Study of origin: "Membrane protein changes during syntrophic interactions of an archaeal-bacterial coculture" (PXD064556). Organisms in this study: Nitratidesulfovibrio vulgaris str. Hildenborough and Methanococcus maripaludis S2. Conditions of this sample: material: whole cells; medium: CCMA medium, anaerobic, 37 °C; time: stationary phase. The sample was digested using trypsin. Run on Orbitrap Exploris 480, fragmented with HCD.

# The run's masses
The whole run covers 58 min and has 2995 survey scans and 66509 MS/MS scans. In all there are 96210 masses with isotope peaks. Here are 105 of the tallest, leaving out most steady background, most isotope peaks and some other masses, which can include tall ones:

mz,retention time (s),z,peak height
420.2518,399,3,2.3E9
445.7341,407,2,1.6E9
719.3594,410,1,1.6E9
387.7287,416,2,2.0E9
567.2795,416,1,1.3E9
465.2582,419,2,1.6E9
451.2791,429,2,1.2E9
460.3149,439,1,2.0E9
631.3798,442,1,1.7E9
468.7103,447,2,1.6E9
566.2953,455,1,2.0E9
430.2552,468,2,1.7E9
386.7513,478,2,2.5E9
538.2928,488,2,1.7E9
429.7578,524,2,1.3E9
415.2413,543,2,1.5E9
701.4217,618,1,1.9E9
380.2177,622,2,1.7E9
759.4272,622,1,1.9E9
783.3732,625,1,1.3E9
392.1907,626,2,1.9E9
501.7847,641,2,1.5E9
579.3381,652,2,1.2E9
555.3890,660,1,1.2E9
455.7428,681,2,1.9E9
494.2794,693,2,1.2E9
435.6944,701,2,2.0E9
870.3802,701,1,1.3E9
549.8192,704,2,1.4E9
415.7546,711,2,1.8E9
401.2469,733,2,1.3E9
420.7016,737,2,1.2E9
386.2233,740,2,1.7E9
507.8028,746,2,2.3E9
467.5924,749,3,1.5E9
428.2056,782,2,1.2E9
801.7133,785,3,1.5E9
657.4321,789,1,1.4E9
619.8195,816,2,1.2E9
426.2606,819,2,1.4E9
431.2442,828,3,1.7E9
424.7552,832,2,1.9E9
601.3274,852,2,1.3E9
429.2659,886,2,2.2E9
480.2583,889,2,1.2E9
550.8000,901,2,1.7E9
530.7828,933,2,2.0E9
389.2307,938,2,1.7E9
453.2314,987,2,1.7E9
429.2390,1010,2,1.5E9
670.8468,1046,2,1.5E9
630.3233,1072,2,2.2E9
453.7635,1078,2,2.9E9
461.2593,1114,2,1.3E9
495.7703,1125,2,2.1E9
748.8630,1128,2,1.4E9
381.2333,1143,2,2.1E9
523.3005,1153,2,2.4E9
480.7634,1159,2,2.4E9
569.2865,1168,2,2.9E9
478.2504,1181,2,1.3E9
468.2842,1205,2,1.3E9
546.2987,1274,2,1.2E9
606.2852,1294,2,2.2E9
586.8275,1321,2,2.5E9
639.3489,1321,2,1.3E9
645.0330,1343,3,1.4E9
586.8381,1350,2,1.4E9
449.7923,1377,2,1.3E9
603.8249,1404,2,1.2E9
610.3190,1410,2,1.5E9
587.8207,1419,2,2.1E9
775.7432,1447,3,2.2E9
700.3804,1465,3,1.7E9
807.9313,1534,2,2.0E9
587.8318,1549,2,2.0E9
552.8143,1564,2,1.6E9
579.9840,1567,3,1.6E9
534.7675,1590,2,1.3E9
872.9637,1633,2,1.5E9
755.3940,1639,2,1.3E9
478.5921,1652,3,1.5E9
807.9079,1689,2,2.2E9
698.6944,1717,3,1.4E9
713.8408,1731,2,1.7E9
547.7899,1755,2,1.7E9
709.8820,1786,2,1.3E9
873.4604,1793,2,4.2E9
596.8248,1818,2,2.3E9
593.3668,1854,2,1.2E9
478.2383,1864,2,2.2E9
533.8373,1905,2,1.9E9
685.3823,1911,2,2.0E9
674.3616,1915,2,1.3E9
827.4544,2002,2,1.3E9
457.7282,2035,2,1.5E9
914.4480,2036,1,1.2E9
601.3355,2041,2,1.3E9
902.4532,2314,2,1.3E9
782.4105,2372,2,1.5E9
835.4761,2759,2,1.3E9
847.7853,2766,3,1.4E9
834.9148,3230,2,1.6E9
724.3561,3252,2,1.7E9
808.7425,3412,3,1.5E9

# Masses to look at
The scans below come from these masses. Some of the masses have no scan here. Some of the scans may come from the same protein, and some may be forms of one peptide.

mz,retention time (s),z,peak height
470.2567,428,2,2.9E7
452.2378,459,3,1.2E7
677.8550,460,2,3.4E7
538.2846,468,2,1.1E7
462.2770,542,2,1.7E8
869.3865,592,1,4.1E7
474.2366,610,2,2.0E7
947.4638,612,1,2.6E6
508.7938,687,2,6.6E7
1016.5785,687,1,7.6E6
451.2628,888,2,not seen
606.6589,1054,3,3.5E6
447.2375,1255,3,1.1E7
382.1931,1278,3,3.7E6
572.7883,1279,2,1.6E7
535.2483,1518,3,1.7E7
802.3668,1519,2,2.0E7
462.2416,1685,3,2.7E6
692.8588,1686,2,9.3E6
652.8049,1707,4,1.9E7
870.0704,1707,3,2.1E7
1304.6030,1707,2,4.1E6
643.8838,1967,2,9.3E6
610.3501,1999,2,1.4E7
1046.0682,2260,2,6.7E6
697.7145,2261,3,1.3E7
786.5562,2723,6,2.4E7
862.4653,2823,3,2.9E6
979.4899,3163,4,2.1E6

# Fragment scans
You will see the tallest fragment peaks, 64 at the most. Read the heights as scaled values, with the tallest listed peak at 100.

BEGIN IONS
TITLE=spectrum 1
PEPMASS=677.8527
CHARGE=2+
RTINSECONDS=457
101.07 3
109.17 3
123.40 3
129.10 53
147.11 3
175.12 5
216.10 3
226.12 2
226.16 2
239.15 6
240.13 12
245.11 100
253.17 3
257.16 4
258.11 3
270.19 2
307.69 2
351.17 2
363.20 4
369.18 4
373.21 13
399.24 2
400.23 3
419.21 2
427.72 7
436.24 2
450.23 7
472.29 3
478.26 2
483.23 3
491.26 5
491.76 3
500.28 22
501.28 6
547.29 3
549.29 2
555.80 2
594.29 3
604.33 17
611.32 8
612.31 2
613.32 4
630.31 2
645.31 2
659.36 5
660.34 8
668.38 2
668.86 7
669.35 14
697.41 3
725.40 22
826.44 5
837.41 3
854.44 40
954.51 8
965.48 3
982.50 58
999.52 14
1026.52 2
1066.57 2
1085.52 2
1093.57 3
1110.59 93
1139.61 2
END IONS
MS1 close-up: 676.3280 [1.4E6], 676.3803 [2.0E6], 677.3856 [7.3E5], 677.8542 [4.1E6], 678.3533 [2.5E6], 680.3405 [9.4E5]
What each peak is: 245.11 -> y2 +PE, 373.21 -> y3 +K, 630.31 -> y5 +EQ, 1085.52 -> y9, 270.19 -> b2 +LR, 399.24 -> b3 +E, 500.28 -> b4 +T, 725.40 -> b6 +PQ, 363.20 -> b6 2+, 854.44 -> b7 +E, 427.72 -> b7 2+, 982.50 -> b8 +Q, 491.76 -> b8 2+, 1110.59 -> b9 +K, 555.80 -> b9 2+, 604.33 -> b10 2+ +P, 612.31 -> y10-H2O 2+, 253.17 -> b2-NH3, 837.41 -> b7-NH3, 419.21 -> b7-NH3 2+, 965.48 -> b8-NH3, 1093.57 -> b9-NH3, 547.29 -> b9-NH3 2+, 472.29 -> a4, 697.41 -> a6, 826.44 -> a7, 954.51 -> a8, 669.35 -> precursor-NH3 2+, 226.12 -> internal-PQ, 226.16 -> internal-KP, 257.16 -> internal-QK, 258.11 -> internal-QE, 611.32 -> internal-PQEQK, 101.07 -> imm(Q)
Candidates, best first: {"LRETPQEQKPE": "very strong"}
Source protein: Aspartate--tRNA(Asp/Asn) ligase (aspS, Q725Q7, Nitratidesulfovibrio vulgaris)

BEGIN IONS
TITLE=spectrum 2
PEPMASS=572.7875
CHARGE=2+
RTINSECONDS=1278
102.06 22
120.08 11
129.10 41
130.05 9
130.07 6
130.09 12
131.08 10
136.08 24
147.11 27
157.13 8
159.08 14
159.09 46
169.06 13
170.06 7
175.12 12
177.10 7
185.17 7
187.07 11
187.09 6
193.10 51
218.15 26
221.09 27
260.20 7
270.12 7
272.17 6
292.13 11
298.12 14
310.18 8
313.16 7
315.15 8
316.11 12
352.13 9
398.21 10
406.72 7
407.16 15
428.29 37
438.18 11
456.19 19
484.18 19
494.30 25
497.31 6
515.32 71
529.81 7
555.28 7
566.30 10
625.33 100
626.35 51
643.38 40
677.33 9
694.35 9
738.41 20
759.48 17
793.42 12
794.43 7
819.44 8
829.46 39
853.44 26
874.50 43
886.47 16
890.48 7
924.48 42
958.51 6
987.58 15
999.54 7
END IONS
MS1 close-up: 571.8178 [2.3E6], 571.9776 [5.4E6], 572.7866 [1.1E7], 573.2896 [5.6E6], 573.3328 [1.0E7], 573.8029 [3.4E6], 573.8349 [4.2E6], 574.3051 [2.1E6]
What each peak is: 147.11 -> y1 +K, 218.15 -> y2 +A, 428.29 -> y4 +PI, 515.32 -> y5 +S, 643.38 -> y6 +Q, 829.46 -> y7 +W, 958.51 -> y8 +E, 187.07 -> b2 +EG, 316.11 -> b3 +E, 129.10 -> y1-H2O, 130.09 -> y1-NH3, 497.31 -> y5-H2O, 406.72 -> y7-NH3 2+, 169.06 -> b2-H2O, 484.18 -> b4-H2O, 102.06 -> a1, 159.08 -> a2, 159.09 -> imm(W)
Candidates, best first: {"EGEWQSPIAK": "very strong"}
Source protein: Aspartate--tRNA(Asp/Asn) ligase (aspS, Q725Q7, Nitratidesulfovibrio vulgaris)
Likely co-fragmented peptide: SAIDTIREIK, charge 2, m/z 573.33; its peaks: 260.20 -> y2, 759.48 -> y6, 874.50 -> y7, 886.47 -> b8, 987.58 -> y8

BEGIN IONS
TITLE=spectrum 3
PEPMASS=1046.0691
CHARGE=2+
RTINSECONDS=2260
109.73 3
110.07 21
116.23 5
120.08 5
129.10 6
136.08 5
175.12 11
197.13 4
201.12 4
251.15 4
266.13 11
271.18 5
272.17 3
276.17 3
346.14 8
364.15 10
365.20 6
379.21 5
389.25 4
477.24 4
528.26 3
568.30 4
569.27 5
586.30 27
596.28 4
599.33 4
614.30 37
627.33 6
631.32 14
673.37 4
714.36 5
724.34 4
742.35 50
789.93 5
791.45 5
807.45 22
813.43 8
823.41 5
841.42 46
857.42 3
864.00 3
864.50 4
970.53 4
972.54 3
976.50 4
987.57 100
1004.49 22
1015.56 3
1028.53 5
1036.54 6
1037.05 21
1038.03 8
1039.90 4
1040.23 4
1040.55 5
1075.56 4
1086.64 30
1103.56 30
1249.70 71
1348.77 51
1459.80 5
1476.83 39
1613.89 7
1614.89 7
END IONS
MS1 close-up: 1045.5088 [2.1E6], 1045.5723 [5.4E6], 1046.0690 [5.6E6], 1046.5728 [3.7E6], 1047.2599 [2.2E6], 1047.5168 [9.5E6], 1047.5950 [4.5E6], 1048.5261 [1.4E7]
What each peak is: 175.12 -> y1 +R, 276.17 -> y2 +T, 389.25 -> y3 +L, 791.45 -> y7, 987.57 -> y9 +PV, 1086.64 -> y10 +V, 1249.70 -> y11 +Y, 1348.77 -> y12 +V, 1476.83 -> y13 +Q, 1613.89 -> y14 +H, 807.45 -> y14 2+, 864.00 -> y15 2+ +L, 364.15 -> b3 +FSE, 477.24 -> b4 +L, 614.30 -> b5 +H, 742.35 -> b6 +Q, 841.42 -> b7 +V, 1004.49 -> b8 +Y, 1103.56 -> b9 +V, 1459.80 -> y13-NH3, 346.14 -> b3-H2O, 596.28 -> b5-H2O, 724.34 -> b6-H2O, 823.41 -> b7-H2O, 586.30 -> a5, 714.36 -> a6, 813.43 -> a7, 976.50 -> a8, 1075.56 -> a9, 1037.05 -> precursor-NH3 2+, 197.13 -> internal-VP, 251.15 -> internal-LH, 266.13 -> internal-HQ, 379.21 -> internal-LHQ, 528.26 -> internal-HQVY, 599.33 -> internal-PVSMAL, 110.07 -> imm(H), 120.08 -> imm(F), 136.08 -> imm(Y), 864.50 -> y15 2+ isotope, 1614.89 -> y14 isotope
Candidates, best first: {"FSELHQVYVPVSMALLTR at M+1": "very strong"}
Source protein: YkgJ family cysteine cluster protein (DVU_3274, Q725Z9, Nitratidesulfovibrio vulgaris)

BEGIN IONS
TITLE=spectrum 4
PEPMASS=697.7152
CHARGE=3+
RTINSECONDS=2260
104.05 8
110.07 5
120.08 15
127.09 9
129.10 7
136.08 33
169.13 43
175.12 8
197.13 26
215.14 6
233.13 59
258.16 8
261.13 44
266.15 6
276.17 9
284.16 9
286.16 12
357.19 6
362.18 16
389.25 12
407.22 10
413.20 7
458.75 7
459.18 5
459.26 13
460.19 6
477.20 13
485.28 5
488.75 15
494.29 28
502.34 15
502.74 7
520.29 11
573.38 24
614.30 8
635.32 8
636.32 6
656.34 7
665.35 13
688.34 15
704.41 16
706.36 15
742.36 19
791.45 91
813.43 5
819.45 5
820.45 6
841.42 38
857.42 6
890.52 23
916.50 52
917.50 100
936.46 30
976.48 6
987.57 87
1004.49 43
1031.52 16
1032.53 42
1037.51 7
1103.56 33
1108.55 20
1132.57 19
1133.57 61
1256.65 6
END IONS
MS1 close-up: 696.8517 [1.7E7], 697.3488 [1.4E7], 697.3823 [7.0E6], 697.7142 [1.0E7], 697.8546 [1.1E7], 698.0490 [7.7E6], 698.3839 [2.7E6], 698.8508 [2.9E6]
What each peak is: 175.12 -> y1 +R, 276.17 -> y2 +T, 389.25 -> y3 +L, 502.34 -> y4 +L, 573.38 -> y5 +A, 704.41 -> y6 +M, 791.45 -> y7 +S, 890.52 -> y8 +V, 987.57 -> y9 +P, 494.29 -> y9 2+, 614.30 -> b5, 742.36 -> b6 +Q, 841.42 -> b7 +V, 1004.49 -> b8 +Y, 502.74 -> b8 2+, 1103.56 -> b9 +V, 258.16 -> y2-H2O, 485.28 -> y9-H2O 2+, 813.43 -> a7, 169.13 -> internal-VP-CO, 197.13 -> internal-VP, 215.14 -> internal-LT, 266.15 -> internal-PVS-H2O, 284.16 -> internal-PVS, 459.26 -> internal-VYVP, 104.05 -> imm(M), 110.07 -> imm(H), 120.08 -> imm(F), 136.08 -> imm(Y)
Candidates, best first: {"FSELHQVYVPVSMALLTR at M+1": "very strong"}
Source protein: YkgJ family cysteine cluster protein (DVU_3274, Q725Z9, Nitratidesulfovibrio vulgaris)

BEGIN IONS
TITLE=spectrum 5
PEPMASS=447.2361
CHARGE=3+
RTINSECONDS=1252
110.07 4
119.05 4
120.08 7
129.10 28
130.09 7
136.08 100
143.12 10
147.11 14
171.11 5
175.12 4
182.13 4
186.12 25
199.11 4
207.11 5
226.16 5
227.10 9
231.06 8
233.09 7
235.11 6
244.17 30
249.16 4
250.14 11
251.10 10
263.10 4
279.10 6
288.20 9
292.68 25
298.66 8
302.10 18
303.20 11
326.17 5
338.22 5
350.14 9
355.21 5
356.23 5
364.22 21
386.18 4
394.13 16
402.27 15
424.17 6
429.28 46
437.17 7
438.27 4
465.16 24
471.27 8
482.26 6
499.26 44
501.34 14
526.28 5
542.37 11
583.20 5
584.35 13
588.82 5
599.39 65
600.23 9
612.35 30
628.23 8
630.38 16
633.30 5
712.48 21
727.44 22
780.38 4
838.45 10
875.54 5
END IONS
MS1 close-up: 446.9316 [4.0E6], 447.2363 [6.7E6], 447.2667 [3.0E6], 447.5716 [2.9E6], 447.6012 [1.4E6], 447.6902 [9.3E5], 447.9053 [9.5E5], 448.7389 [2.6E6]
What each peak is: 147.11 -> y1 +K, 244.17 -> y2 +P, 429.28 -> y4 +GK, 542.37 -> y5 +I, 599.39 -> y6 +G, 712.48 -> y7 +L, 875.54 -> y8 +Y, 438.27 -> y8 2+, 588.82 -> y11 2+ +DDA, 279.10 -> b2 +YD, 394.13 -> b3 +D, 465.16 -> b4 +A, 628.23 -> b5 +Y, 129.10 -> y1-H2O, 130.09 -> y1-NH3, 226.16 -> y2-H2O, 251.10 -> a2, 437.17 -> a4, 600.23 -> a5, 143.12 -> internal-LG-CO, 171.11 -> internal-LG, 186.12 -> internal-GK, 207.11 -> internal-AY-CO, 231.06 -> internal-DD, 235.11 -> internal-AY, 302.10 -> internal-DDA, 350.14 -> internal-DAY, 356.23 -> internal-GIGK, 136.08 -> imm(Y)
Candidates, best first: {"YDDAYLGIGKPK": "very strong"}
Source protein: YkgJ family cysteine cluster protein (DVU_3274, Q725Z9, Nitratidesulfovibrio vulgaris)
Likely co-fragmented peptide: LNRDIPEVVGVK, charge 3, m/z 446.93; its peaks: 303.20 -> y3, 402.27 -> y4, 499.26 -> b4, 501.34 -> y5, 612.35 -> b5, 630.38 -> y6, 727.44 -> y7, 838.45 -> b7

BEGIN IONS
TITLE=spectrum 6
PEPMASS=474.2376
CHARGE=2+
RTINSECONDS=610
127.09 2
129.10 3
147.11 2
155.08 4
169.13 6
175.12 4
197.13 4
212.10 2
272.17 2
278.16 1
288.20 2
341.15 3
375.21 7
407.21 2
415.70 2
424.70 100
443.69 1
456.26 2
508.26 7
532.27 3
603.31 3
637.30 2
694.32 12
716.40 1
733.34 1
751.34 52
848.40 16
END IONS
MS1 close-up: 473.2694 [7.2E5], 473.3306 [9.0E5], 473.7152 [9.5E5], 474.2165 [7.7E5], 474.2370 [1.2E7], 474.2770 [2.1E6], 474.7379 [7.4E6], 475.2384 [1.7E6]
What each peak is: 175.12 -> y1 +R, 407.21 -> y3 +MT, 508.26 -> y4 +T, 637.30 -> y5 +E, 694.32 -> y6 +G, 751.34 -> y7 +G, 848.40 -> y8 +P, 424.70 -> y8 2+, 197.13 -> b2 +VP, 733.34 -> y7-H2O, 415.70 -> y8-H2O 2+, 169.13 -> a2, 127.09 -> internal-PG-CO, 155.08 -> internal-PG, 212.10 -> internal-PGG, 341.15 -> internal-PGGE
Candidates, best first: {"VPGGETMTR": "very strong"}
Source protein: Aspartate--tRNA(Asp/Asn) ligase (aspS, Q725Q7, Nitratidesulfovibrio vulgaris)

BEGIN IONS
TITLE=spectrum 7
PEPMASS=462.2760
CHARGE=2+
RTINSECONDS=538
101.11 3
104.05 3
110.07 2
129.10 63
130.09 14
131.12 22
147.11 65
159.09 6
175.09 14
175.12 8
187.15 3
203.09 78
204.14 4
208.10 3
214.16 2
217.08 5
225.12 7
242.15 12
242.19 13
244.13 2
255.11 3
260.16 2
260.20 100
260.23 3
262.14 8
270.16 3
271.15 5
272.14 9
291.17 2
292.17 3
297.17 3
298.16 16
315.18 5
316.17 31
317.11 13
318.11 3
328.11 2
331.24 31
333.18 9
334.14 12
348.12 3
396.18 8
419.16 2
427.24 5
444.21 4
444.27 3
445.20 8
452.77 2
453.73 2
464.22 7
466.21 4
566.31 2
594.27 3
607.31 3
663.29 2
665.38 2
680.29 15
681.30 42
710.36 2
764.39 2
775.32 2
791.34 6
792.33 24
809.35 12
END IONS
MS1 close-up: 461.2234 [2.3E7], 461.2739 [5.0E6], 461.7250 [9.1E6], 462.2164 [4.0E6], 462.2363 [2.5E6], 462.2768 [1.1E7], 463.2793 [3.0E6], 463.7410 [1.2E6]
What each peak is: none made
Candidates, best first: none found

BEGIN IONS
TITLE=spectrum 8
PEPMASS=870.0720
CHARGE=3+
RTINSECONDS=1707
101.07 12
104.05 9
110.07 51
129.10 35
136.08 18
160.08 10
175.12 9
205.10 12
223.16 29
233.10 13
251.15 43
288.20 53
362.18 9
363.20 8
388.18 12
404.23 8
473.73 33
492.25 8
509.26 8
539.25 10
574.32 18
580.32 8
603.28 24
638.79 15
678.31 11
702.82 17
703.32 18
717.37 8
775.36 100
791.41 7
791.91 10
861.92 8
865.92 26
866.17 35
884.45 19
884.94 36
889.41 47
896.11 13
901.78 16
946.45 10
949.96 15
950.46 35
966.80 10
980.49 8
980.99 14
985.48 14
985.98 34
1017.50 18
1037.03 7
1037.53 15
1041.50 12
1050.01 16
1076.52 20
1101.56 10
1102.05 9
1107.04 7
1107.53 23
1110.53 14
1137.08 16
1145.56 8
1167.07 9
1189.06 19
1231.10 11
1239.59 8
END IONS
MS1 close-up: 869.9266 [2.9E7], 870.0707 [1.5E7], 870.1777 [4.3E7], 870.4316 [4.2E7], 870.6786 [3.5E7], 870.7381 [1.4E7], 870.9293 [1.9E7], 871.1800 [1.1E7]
What each peak is: 175.12 -> y1 +R, 288.20 -> y2 +L, 404.23 -> y6 2+, 574.32 -> y9 2+ +KPD, 791.41 -> y13 2+, 884.45 -> y15 2+ +GE, 949.96 -> y16 2+ +M, 985.48 -> y17 2+ +A, 233.10 -> b2 +MT, 205.10 -> a2, 101.07 -> imm(Q), 104.05 -> imm(M), 136.08 -> imm(Y), 791.91 -> y13 2+ isotope, 884.94 -> y15 2+ isotope
Candidates, best first: {"MTYDQAMGEYGVDKPDTRFDLR": "strong"}
Source protein: Aspartate--tRNA(Asp/Asn) ligase (aspS, Q725Q7, Nitratidesulfovibrio vulgaris)
Likely co-fragmented peptide: HLESLHNDMQAQLNKMQAELQKNPGEETSR, charge 4, m/z 869.93; its peaks: 251.15 -> b2, 363.20 -> y3, 492.25 -> y4, 580.32 -> b5, 678.31 -> y6, 717.37 -> b6, 775.36 -> y7, 889.41 -> y8, 1017.50 -> y9, 1145.56 -> y10

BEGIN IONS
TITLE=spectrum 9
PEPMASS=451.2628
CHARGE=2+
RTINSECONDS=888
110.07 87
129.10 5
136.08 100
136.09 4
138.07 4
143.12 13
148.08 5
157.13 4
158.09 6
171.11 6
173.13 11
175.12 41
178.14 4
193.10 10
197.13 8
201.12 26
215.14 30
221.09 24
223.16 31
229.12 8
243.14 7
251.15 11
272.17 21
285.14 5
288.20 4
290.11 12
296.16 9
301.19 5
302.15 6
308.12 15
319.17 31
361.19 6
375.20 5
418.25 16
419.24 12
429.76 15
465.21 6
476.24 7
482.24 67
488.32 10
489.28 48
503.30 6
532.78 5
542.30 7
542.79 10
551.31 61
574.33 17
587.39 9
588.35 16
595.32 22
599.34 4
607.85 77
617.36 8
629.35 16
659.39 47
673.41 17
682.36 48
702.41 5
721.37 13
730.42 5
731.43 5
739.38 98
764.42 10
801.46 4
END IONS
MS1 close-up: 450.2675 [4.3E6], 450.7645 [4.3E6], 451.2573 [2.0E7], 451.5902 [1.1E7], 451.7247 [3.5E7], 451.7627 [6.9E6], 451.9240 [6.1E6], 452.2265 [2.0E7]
What each peak is: 175.12 -> y1 +R, 319.17 -> y3 +GS, 418.25 -> y4 +V, 489.28 -> y5 +A, 588.35 -> y6 +V, 659.39 -> y7 +A, 243.14 -> b2 +EI, 158.09 -> y1-NH3, 302.15 -> y3-NH3, 296.16 -> b3-H2O, 215.14 -> a2
Candidates, best first: {"EIAVAVGSR": "very strong"}
Source protein: YkgJ family cysteine cluster protein (DVU_3274, Q725Z9, Nitratidesulfovibrio vulgaris)
Likely co-fragmented peptide: YGSLYGSR, charge 2, m/z 451.72; its peaks: 221.09 -> b2, 308.12 -> b3, 482.24 -> y4, 595.32 -> y5, 682.36 -> y6, 739.38 -> y7

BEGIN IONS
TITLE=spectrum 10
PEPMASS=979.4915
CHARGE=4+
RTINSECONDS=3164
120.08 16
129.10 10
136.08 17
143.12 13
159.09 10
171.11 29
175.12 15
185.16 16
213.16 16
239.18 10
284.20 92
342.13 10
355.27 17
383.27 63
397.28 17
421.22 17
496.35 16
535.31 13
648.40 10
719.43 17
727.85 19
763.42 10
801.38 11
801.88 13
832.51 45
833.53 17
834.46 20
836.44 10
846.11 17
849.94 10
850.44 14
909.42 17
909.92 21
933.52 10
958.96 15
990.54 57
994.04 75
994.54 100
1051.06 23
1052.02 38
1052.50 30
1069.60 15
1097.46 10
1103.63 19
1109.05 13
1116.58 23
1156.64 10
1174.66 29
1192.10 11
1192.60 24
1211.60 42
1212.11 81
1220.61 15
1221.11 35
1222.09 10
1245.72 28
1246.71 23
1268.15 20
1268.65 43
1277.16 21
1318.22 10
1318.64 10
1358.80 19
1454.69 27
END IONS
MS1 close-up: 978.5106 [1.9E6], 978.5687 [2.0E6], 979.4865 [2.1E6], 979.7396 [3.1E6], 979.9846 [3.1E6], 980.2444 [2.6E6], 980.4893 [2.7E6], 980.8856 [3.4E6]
What each peak is: 175.12 -> y1 +R, 1097.46 -> y8, 1454.69 -> y11 +PLF, 727.85 -> y11 2+, 801.38 -> y12 2+ +F, 909.42 -> y14 2+ +TD, 958.96 -> y15 2+ +V, 171.11 -> b2 +LG, 719.43 -> b7, 832.51 -> b8 +I, 849.94 -> b15 2+, 1222.09 -> b21-NH3 2+, 143.12 -> a2, 120.08 -> imm(F), 136.08 -> imm(Y), 159.09 -> imm(W), 801.88 -> y12 2+ isotope, 850.44 -> b15 2+ isotope, 909.92 -> y14 2+ isotope
Candidates, best first: {"LGQHLGLIPEDTYNFLWVTDFPLFEYDEEEKR at M+1": "strong"}
Source protein: Aspartate--tRNA(Asp/Asn) ligase (aspS, Q725Q7, Nitratidesulfovibrio vulgaris)

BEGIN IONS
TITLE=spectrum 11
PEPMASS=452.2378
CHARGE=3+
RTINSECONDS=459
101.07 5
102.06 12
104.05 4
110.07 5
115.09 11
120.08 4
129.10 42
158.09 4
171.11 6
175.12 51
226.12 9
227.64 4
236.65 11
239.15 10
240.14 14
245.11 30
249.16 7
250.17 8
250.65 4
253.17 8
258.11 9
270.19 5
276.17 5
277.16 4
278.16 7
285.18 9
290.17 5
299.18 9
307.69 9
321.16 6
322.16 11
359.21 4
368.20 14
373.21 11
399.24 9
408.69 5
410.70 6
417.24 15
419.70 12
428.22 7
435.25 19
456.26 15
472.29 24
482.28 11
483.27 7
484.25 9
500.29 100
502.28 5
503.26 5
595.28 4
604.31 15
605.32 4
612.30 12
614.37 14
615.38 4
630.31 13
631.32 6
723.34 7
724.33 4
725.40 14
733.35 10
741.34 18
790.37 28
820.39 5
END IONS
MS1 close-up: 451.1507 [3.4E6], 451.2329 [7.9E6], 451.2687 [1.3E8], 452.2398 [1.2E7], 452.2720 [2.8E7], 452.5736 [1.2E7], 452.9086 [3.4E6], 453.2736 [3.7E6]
Same neutral mass as scan 1, in a different charge state and at about the same time. The peaks in common include scan 1's b2, b3, b4, b6, y2, y3 and y5.
What each peak is: 245.11 -> y2 +PE, 373.21 -> y3 +K, 630.31 -> y5 +EQ, 428.22 -> y7 2+ +PQ, 270.19 -> b2 +LR, 399.24 -> b3 +E, 500.29 -> b4 +T, 250.65 -> b4 2+, 299.18 -> b5 2+ +P, 725.40 -> b6 +Q, 484.25 -> y4-NH3, 612.30 -> y5-H2O, 741.34 -> y6-NH3, 419.70 -> y7-NH3 2+, 253.17 -> b2-NH3, 482.28 -> b4-H2O, 483.27 -> b4-NH3, 290.17 -> b5-H2O 2+, 472.29 -> a4, 101.07 -> imm(Q), 102.06 -> imm(E)
Candidates, best first: {"LRETPQEQKPE": "very strong"}
Source protein: Aspartate--tRNA(Asp/Asn) ligase (aspS, Q725Q7, Nitratidesulfovibrio vulgaris)

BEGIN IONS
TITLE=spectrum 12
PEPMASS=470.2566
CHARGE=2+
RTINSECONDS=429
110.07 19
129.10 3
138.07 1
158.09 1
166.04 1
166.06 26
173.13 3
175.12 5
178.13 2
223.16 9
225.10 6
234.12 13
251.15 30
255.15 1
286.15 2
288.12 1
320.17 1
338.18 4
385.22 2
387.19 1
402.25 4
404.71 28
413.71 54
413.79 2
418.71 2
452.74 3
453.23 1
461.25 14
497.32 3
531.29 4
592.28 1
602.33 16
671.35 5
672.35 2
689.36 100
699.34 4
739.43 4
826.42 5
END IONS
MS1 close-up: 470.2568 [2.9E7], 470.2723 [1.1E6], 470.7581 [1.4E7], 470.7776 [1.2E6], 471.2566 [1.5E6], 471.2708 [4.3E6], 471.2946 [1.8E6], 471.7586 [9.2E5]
What each peak is: 175.12 -> y1 +R, 402.25 -> y3 +VQ, 531.29 -> y4 +E, 602.33 -> y5 +A, 689.36 -> y6 +S, 826.42 -> y7 +H, 413.71 -> y7 2+, 251.15 -> b2 +IH, 338.18 -> b3 +S, 158.09 -> y1-NH3, 286.15 -> y2-NH3, 385.22 -> y3-NH3, 671.35 -> y6-H2O, 404.71 -> y7-H2O 2+, 320.17 -> b3-H2O, 223.16 -> a2, 461.25 -> precursor-H2O 2+, 225.10 -> internal-HS, 288.12 -> internal-SAE, 387.19 -> internal-SAEV, 110.07 -> imm(H)
Candidates, best first: {"IHSAEVQR": "very strong"}
Source protein: Aspartate--tRNA(Asp/Asn) ligase (aspS, Q725Q7, Nitratidesulfovibrio vulgaris)

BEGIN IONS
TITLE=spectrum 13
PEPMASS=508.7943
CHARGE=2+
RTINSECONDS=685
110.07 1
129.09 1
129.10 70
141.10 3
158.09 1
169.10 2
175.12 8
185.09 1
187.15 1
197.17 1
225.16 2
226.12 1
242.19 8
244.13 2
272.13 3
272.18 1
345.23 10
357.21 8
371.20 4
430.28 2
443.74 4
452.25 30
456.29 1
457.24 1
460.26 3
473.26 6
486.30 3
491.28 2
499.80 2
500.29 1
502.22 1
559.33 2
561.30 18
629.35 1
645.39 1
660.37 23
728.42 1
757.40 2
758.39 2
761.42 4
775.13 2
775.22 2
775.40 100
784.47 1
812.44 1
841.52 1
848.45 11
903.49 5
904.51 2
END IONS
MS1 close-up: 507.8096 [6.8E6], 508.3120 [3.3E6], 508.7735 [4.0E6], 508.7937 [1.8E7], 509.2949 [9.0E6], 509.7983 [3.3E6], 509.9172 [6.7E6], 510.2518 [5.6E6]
What each peak is: 175.12 -> y1 +R, 345.23 -> y3 +AV, 460.26 -> y4 +D, 561.30 -> y5 +T, 660.37 -> y6 +V, 775.40 -> y7 +D, 903.49 -> y8 +K, 452.25 -> y8 2+, 242.19 -> b2 +LK, 357.21 -> b3 +D, 456.29 -> b4 +V, 158.09 -> y1-NH3, 443.74 -> y8-NH3 2+, 225.16 -> b2-NH3, 244.13 -> internal-KD
Candidates, best first: {"LKDVTDAVR": "very strong"}
Source protein: Aspartate--tRNA(Asp/Asn) ligase (aspS, Q725Q7, Nitratidesulfovibrio vulgaris)

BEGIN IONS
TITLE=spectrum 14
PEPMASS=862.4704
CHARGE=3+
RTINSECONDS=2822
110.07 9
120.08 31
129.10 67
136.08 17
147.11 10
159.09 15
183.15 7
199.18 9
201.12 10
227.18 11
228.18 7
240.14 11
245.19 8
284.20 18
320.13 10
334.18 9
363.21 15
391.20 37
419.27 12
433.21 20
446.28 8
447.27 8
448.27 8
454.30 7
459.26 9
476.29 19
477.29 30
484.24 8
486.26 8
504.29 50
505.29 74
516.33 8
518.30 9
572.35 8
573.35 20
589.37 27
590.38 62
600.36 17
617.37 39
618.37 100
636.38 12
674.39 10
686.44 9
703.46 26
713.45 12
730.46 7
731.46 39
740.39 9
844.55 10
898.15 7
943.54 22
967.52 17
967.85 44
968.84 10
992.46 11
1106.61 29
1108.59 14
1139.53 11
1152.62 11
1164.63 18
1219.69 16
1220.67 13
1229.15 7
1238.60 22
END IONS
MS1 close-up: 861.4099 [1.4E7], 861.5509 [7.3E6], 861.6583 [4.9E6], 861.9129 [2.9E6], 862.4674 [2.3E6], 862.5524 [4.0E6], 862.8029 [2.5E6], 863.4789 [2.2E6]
What each peak is: 147.11 -> y1 +K, 446.28 -> y3 +WI, 943.54 -> y9, 1106.61 -> y10 +Y, 1219.69 -> y11 +I, 674.39 -> y12 2+ +K, 1164.63 -> y20 2+, 1229.15 -> y21 2+ +E, 486.26 -> b4, 992.46 -> b8, 1139.53 -> b9 +F, 1238.60 -> b10 +V, 740.39 -> b12 2+ +KI, 129.10 -> y1-H2O, 240.14 -> b2-H2O, 334.18 -> internal-IYG, 504.29 -> internal-EFVK, 120.08 -> imm(F), 136.08 -> imm(Y), 159.09 -> imm(W)
Candidates, best first: {"KEIDEFTEFVKIYGAQGLAWIK": "very strong"}
Source protein: Aspartate--tRNA(Asp/Asn) ligase (aspS, Q725Q7, Nitratidesulfovibrio vulgaris)

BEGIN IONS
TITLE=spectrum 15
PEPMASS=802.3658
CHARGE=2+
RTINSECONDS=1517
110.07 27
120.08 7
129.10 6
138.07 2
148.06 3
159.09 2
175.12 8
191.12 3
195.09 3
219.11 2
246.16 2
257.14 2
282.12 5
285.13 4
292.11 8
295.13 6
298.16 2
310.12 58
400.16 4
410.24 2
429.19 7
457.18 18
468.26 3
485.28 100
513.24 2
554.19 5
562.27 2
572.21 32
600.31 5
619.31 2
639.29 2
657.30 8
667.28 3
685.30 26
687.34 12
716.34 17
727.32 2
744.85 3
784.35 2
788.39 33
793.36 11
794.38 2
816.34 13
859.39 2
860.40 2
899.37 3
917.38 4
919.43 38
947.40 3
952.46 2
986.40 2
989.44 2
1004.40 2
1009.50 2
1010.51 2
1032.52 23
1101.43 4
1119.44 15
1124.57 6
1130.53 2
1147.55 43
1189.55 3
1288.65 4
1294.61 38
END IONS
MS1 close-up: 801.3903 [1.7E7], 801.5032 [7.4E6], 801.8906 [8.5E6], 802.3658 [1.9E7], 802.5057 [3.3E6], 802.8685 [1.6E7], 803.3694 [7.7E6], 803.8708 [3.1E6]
What each peak is: 175.12 -> y1 +R, 246.16 -> y2 +A, 485.28 -> y5 +PAA, 600.31 -> y6 +D, 687.34 -> y7 +S, 788.39 -> y8 +T, 919.43 -> y9 +M, 1032.52 -> y10 +L, 1147.55 -> y11 +D, 1294.61 -> y12 +F, 716.34 -> y13 2+ +H, 744.85 -> y14 2+ +G, 310.12 -> b3 +DGH, 457.18 -> b4 +F, 572.21 -> b5 +D, 685.30 -> b6 +L, 816.34 -> b7 +M, 917.38 -> b8 +T, 1119.44 -> b10 +SD, 468.26 -> y5-NH3, 1130.53 -> y11-NH3, 292.11 -> b3-H2O, 667.28 -> b6-H2O, 899.37 -> b8-H2O, 1101.43 -> b10-H2O, 282.12 -> a3, 429.19 -> a4, 657.30 -> a6, 793.36 -> precursor-H2O 2+, 195.09 -> internal-GH, 257.14 -> internal-HF-CO, 285.13 -> internal-HF, 400.16 -> internal-HFD, 513.24 -> internal-HFDL, 110.07 -> imm(H), 120.08 -> imm(F)
Candidates, best first: {"DGHFDLMTSDPAAAR": "very strong"}
Source protein: Aspartate--tRNA(Asp/Asn) ligase (aspS, Q725Q7, Nitratidesulfovibrio vulgaris)

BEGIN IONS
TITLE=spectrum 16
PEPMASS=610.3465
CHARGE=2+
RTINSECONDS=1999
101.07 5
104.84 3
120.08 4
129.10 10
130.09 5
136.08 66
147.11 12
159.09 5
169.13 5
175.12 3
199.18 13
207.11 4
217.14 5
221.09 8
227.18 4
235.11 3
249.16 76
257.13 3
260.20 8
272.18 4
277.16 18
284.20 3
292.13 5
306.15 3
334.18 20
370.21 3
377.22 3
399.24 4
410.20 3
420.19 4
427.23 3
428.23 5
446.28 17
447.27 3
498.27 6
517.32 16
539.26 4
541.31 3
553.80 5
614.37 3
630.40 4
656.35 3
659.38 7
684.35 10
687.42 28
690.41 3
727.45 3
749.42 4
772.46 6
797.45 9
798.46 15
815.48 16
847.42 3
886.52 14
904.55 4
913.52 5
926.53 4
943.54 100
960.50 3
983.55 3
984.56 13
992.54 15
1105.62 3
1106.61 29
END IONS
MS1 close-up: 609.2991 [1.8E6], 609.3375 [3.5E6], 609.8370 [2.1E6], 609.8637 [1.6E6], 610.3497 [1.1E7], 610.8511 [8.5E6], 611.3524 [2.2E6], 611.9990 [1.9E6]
Against scan 14, the neutral mass is about 1365.71 Da lighter. Shared peaks include scan 14's y1, y3, y9 and y10.
What each peak is: 147.11 -> y1 +K, 260.20 -> y2 +I, 446.28 -> y3 +W, 517.32 -> y4 +A, 630.40 -> y5 +L, 687.42 -> y6 +G, 815.48 -> y7 +Q, 886.52 -> y8 +A, 943.54 -> y9 +G, 1106.61 -> y10 +Y, 553.80 -> y10 2+, 277.16 -> b2 +IY, 334.18 -> b3 +G, 960.50 -> b9, 129.10 -> y1-H2O, 130.09 -> y1-NH3, 798.46 -> y7-NH3, 249.16 -> a2, 221.09 -> internal-YG, 257.13 -> internal-GAQ, 292.13 -> internal-YGA, 370.21 -> internal-AQGL, 420.19 -> internal-YGAQ, 428.23 -> internal-GLAW, 101.07 -> imm(Q), 136.08 -> imm(Y), 159.09 -> imm(W)
Candidates, best first: {"IYGAQGLAWIK": "very strong"}
Source protein: Aspartate--tRNA(Asp/Asn) ligase (aspS, Q725Q7, Nitratidesulfovibrio vulgaris)

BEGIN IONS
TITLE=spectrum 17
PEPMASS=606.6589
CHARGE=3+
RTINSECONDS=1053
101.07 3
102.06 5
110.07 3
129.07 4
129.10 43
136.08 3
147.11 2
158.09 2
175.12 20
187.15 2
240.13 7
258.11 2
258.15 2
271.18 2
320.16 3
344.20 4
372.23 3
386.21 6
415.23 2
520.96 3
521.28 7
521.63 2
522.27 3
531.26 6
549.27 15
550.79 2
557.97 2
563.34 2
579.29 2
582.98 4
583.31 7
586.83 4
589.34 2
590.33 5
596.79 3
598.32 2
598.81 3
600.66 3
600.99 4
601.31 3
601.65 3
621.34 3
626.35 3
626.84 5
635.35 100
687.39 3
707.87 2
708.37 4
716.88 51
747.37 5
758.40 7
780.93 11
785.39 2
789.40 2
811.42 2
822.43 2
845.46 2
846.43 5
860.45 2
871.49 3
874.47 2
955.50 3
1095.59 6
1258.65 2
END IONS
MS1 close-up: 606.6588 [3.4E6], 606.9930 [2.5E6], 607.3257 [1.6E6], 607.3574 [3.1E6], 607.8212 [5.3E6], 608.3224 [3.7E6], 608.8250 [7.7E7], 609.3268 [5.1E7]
What each peak is: 175.12 -> y1 +R, 687.39 -> y5, 344.20 -> y5 2+, 586.83 -> y10 2+, 635.35 -> y11 2+ +P, 716.88 -> y12 2+ +Y, 780.93 -> y13 2+ +K, 520.96 -> y13 3+, 845.46 -> y14 2+ +E, 582.98 -> y15 3+ +G, 129.07 -> b2 +AG, 258.11 -> b3 +E, 386.21 -> b4 +K, 549.27 -> b5 +Y, 747.37 -> b7 +PT, 822.43 -> b15 2+, 158.09 -> y1-NH3, 785.39 -> y6-NH3, 955.50 -> y8-NH3, 626.35 -> y11-H2O 2+, 626.84 -> y11-NH3 2+, 707.87 -> y12-H2O 2+, 708.37 -> y12-NH3 2+, 531.26 -> b5-H2O, 101.07 -> a2, 600.66 -> precursor-H2O 3+, 600.99 -> precursor-NH3 3+, 240.13 -> internal-EK-H2O, 258.15 -> internal-EK, 583.31 -> internal-PTVAVD, 102.06 -> imm(E), 136.08 -> imm(Y)
Candidates, best first: {"AGEKYPTVAVDRIQDR": "very strong"}
Source protein: YkgJ family cysteine cluster protein (DVU_3274, Q725Z9, Nitratidesulfovibrio vulgaris)

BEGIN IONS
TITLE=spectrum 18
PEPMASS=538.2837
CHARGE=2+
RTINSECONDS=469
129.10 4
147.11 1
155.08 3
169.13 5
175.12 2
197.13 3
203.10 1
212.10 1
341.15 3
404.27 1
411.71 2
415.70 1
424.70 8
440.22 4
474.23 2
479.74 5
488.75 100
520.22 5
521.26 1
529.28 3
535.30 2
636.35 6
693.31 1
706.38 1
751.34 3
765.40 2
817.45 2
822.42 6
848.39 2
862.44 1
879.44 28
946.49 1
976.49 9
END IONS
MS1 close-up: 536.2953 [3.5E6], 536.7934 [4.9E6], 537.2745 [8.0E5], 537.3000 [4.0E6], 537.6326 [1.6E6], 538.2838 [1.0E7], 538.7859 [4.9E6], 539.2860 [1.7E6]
Relative to scan 6, the neutral mass is about 128.09 Da heavier. Recurring here: that scan's b2. Moved by the same mass: scan 6's y3 to 535.30 (y4 here), y4 to 636.35 (y5 here), y5 to 765.40 (y6 here), y6 to 822.42 (y7 here), y7 to 879.44 (y8 here).
What each peak is: 147.11 -> y1 +K, 404.27 -> y3 +TR, 535.30 -> y4 +M, 636.35 -> y5 +T, 765.40 -> y6 +E, 822.42 -> y7 +G, 411.71 -> y7 2+, 879.44 -> y8 +G, 440.22 -> y8 2+, 976.49 -> y9 +P, 488.75 -> y9 2+, 197.13 -> b2 +VP, 129.10 -> y1-H2O, 479.74 -> y9-H2O 2+, 169.13 -> a2, 529.28 -> precursor-H2O 2+, 155.08 -> internal-PG, 212.10 -> internal-PGG, 341.15 -> internal-PGGE
Candidates, best first: {"VPGGETMTRK": "very strong"}
Source protein: Aspartate--tRNA(Asp/Asn) ligase (aspS, Q725Q7, Nitratidesulfovibrio vulgaris)

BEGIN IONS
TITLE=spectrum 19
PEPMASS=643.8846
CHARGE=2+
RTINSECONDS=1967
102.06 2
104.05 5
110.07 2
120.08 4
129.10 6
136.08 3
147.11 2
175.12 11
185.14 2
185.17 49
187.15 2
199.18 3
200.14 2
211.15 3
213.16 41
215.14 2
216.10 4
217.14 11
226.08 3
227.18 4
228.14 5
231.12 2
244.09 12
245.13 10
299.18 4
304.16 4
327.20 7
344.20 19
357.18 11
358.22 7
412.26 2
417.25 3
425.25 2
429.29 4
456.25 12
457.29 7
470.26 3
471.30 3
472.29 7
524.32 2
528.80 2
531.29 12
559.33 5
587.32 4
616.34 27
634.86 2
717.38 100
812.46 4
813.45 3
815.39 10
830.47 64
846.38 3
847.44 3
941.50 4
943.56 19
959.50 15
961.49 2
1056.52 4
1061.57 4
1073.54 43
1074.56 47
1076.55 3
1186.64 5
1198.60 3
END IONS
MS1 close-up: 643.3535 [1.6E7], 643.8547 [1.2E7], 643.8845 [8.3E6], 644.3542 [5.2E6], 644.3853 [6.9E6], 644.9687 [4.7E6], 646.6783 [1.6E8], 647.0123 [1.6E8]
What each peak is: 175.12 -> y1 +R, 472.29 -> y4 +PSI, 559.33 -> y5 +S, 616.34 -> y6 +G, 830.47 -> y8 +LT, 943.56 -> y9 +L, 213.16 -> b2 +LV, 344.20 -> b3 +M, 812.46 -> y8-H2O, 813.45 -> y8-NH3, 528.80 -> y10-H2O 2+, 185.17 -> a2, 187.15 -> internal-LT-CO, 199.18 -> internal-LL-CO, 215.14 -> internal-LT, 217.14 -> internal-ML-CO, 227.18 -> internal-LL, 231.12 -> internal-VM, 245.13 -> internal-ML, 104.05 -> imm(M)
Candidates, best first: {"LVMLLTGSPSIR": "very strong"}
Source protein: Aspartate--tRNA(Asp/Asn) ligase (aspS, Q725Q7, Nitratidesulfovibrio vulgaris)
Likely co-fragmented peptide: VLNEIWNIER, charge 2, m/z 643.35; its peaks: 304.16 -> y2, 327.20 -> b3, 417.25 -> y3, 456.25 -> b4, 531.29 -> y4, 959.50 -> y7, 1073.54 -> y8

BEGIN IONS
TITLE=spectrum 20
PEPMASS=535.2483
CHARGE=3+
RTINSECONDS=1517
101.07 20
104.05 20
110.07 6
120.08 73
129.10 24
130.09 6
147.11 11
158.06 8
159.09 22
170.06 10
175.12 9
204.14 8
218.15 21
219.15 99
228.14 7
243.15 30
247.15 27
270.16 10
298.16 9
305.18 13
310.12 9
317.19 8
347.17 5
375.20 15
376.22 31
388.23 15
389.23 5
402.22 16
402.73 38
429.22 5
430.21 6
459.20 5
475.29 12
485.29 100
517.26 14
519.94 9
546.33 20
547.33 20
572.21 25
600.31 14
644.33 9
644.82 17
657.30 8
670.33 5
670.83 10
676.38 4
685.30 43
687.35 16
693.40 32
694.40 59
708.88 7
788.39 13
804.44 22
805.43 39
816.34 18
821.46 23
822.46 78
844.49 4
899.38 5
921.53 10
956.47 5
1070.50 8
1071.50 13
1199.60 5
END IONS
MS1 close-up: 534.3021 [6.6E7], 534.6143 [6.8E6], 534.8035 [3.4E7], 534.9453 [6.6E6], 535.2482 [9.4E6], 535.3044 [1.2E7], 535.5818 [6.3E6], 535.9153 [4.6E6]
The same neutral mass as scan 15, in a different charge state and at about the same time. Shared peaks include scan 15's b5, b6, b7, y1, y5, y6, y7 and y8.
What each peak is: 175.12 -> y1 +R, 317.19 -> y3 +AA, 388.23 -> y4 +A, 485.29 -> y5 +P, 243.15 -> y5 2+, 600.31 -> y6 +D, 687.35 -> y7 +S, 788.39 -> y8 +T, 310.12 -> b3 +DGH, 572.21 -> b5 +FD, 685.30 -> b6 +L, 816.34 -> b7 +M, 459.20 -> b8 2+ +T, 899.38 -> b8-H2O, 657.30 -> a6, 104.05 -> imm(M), 110.07 -> imm(H), 120.08 -> imm(F)
Candidates, best first: {"DGHFDLMTSDPAAAR": "very strong"}
Source protein: Aspartate--tRNA(Asp/Asn) ligase (aspS, Q725Q7, Nitratidesulfovibrio vulgaris)
Likely co-fragmented peptide: FVQFAVATGK, charge 2, m/z 534.30; its peaks: 147.11 -> y1, 204.14 -> y2, 247.15 -> b2, 305.18 -> y3, 375.20 -> b3, 376.22 -> y4, 475.29 -> y5, 546.33 -> y6, 693.40 -> y7, 821.46 -> y8

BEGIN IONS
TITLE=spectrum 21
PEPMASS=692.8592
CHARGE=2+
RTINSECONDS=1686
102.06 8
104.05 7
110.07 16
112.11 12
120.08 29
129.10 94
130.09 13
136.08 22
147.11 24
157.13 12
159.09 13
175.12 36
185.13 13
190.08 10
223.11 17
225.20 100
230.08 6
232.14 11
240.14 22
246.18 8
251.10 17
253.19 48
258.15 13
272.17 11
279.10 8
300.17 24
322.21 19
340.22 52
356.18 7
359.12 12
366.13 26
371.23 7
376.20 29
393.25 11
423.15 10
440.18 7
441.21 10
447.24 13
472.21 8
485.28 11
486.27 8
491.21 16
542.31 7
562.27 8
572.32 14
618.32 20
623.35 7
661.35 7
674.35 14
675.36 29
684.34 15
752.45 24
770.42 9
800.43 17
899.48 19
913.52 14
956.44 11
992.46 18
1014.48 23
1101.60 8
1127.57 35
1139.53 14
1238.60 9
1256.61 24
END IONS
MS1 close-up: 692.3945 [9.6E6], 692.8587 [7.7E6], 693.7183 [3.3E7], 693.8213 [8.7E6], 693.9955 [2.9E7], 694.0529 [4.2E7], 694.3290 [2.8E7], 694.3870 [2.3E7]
Compared with scan 14, this peptide measures about 1200.69 Da lighter. Shared peaks include scan 14's b4, b8, b9, b10 and y1.
What each peak is: 147.11 -> y1 +K, 246.18 -> y2 +V, 393.25 -> y3 +F, 623.35 -> y5 +TE, 770.42 -> y6 +F, 1014.48 -> y8 +DE, 1127.57 -> y9 +I, 1256.61 -> y10 +E, 258.15 -> b2 +KE, 371.23 -> b3 +I, 486.27 -> b4 +D, 992.46 -> b8, 1139.53 -> b9 +F, 1238.60 -> b10 +V, 129.10 -> y1-H2O, 130.09 -> y1-NH3, 240.14 -> b2-H2O, 684.34 -> precursor-NH3 2+, 102.06 -> imm(E), 120.08 -> imm(F)
Candidates, best first: {"KEIDEFTEFVK": "very strong"}
Source protein: Aspartate--tRNA(Asp/Asn) ligase (aspS, Q725Q7, Nitratidesulfovibrio vulgaris)

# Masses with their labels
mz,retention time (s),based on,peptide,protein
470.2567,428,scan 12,IHSAEVQR,aspS
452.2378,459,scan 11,LRETPQEQKPE,aspS
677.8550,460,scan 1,LRETPQEQKPE,aspS
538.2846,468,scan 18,VPGGETMTRK,aspS
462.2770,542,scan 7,unknown,-
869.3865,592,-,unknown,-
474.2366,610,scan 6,VPGGETMTR,aspS
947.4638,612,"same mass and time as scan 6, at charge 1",VPGGETMTR,aspS
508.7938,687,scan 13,LKDVTDAVR,aspS
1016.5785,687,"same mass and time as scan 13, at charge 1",LKDVTDAVR,aspS
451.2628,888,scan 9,EIAVAVGSR,YkgJ family cysteine cluster protein (Q725Z9)
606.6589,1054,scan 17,AGEKYPTVAVDRIQDR,YkgJ family cysteine cluster protein (Q725Z9)
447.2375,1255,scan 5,YDDAYLGIGKPK,YkgJ family cysteine cluster protein (Q725Z9)
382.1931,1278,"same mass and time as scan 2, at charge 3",EGEWQSPIAK,aspS
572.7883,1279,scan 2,EGEWQSPIAK,aspS
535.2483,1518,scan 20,DGHFDLMTSDPAAAR,aspS
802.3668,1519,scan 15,DGHFDLMTSDPAAAR,aspS
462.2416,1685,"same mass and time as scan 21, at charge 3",KEIDEFTEFVK,aspS
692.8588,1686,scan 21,KEIDEFTEFVK,aspS
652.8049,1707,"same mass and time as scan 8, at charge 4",MTYDQAMGEYGVDKPDTRFDLR,aspS
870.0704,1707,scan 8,MTYDQAMGEYGVDKPDTRFDLR,aspS
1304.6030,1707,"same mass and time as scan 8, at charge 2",MTYDQAMGEYGVDKPDTRFDLR,aspS
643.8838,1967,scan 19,LVMLLTGSPSIR,aspS
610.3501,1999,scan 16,IYGAQGLAWIK,aspS
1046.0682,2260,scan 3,FSELHQVYVPVSMALLTR at M+1,YkgJ family cysteine cluster protein (Q725Z9)
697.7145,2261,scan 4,FSELHQVYVPVSMALLTR at M+1,YkgJ family cysteine cluster protein (Q725Z9)
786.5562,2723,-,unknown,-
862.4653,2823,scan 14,KEIDEFTEFVKIYGAQGLAWIK,aspS
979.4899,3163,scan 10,LGQHLGLIPEDTYNFLWVTDFPLFEYDEEEKR at M+1,aspS

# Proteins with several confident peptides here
- Scans 1, 2, 6, 8, 10, 11, 12, 13, 14, 15, 16, 18, 19, 20 and 21: 13 peptides of Aspartate--tRNA(Asp/Asn) ligase (aspS, Q725Q7, Nitratidesulfovibrio vulgaris). These scans cover residues 296-326, 344-374, 377-386, 429-460, 473-487, 507-514, 555-566 and 600-610 of its 610 residues.
- Scans 3, 4, 5, 9 and 17: 4 peptides of YkgJ family cysteine cluster protein (DVU_3274, Q725Z9, Nitratidesulfovibrio vulgaris). These scans cover residues 159-174 and 181-219 of its 222 residues.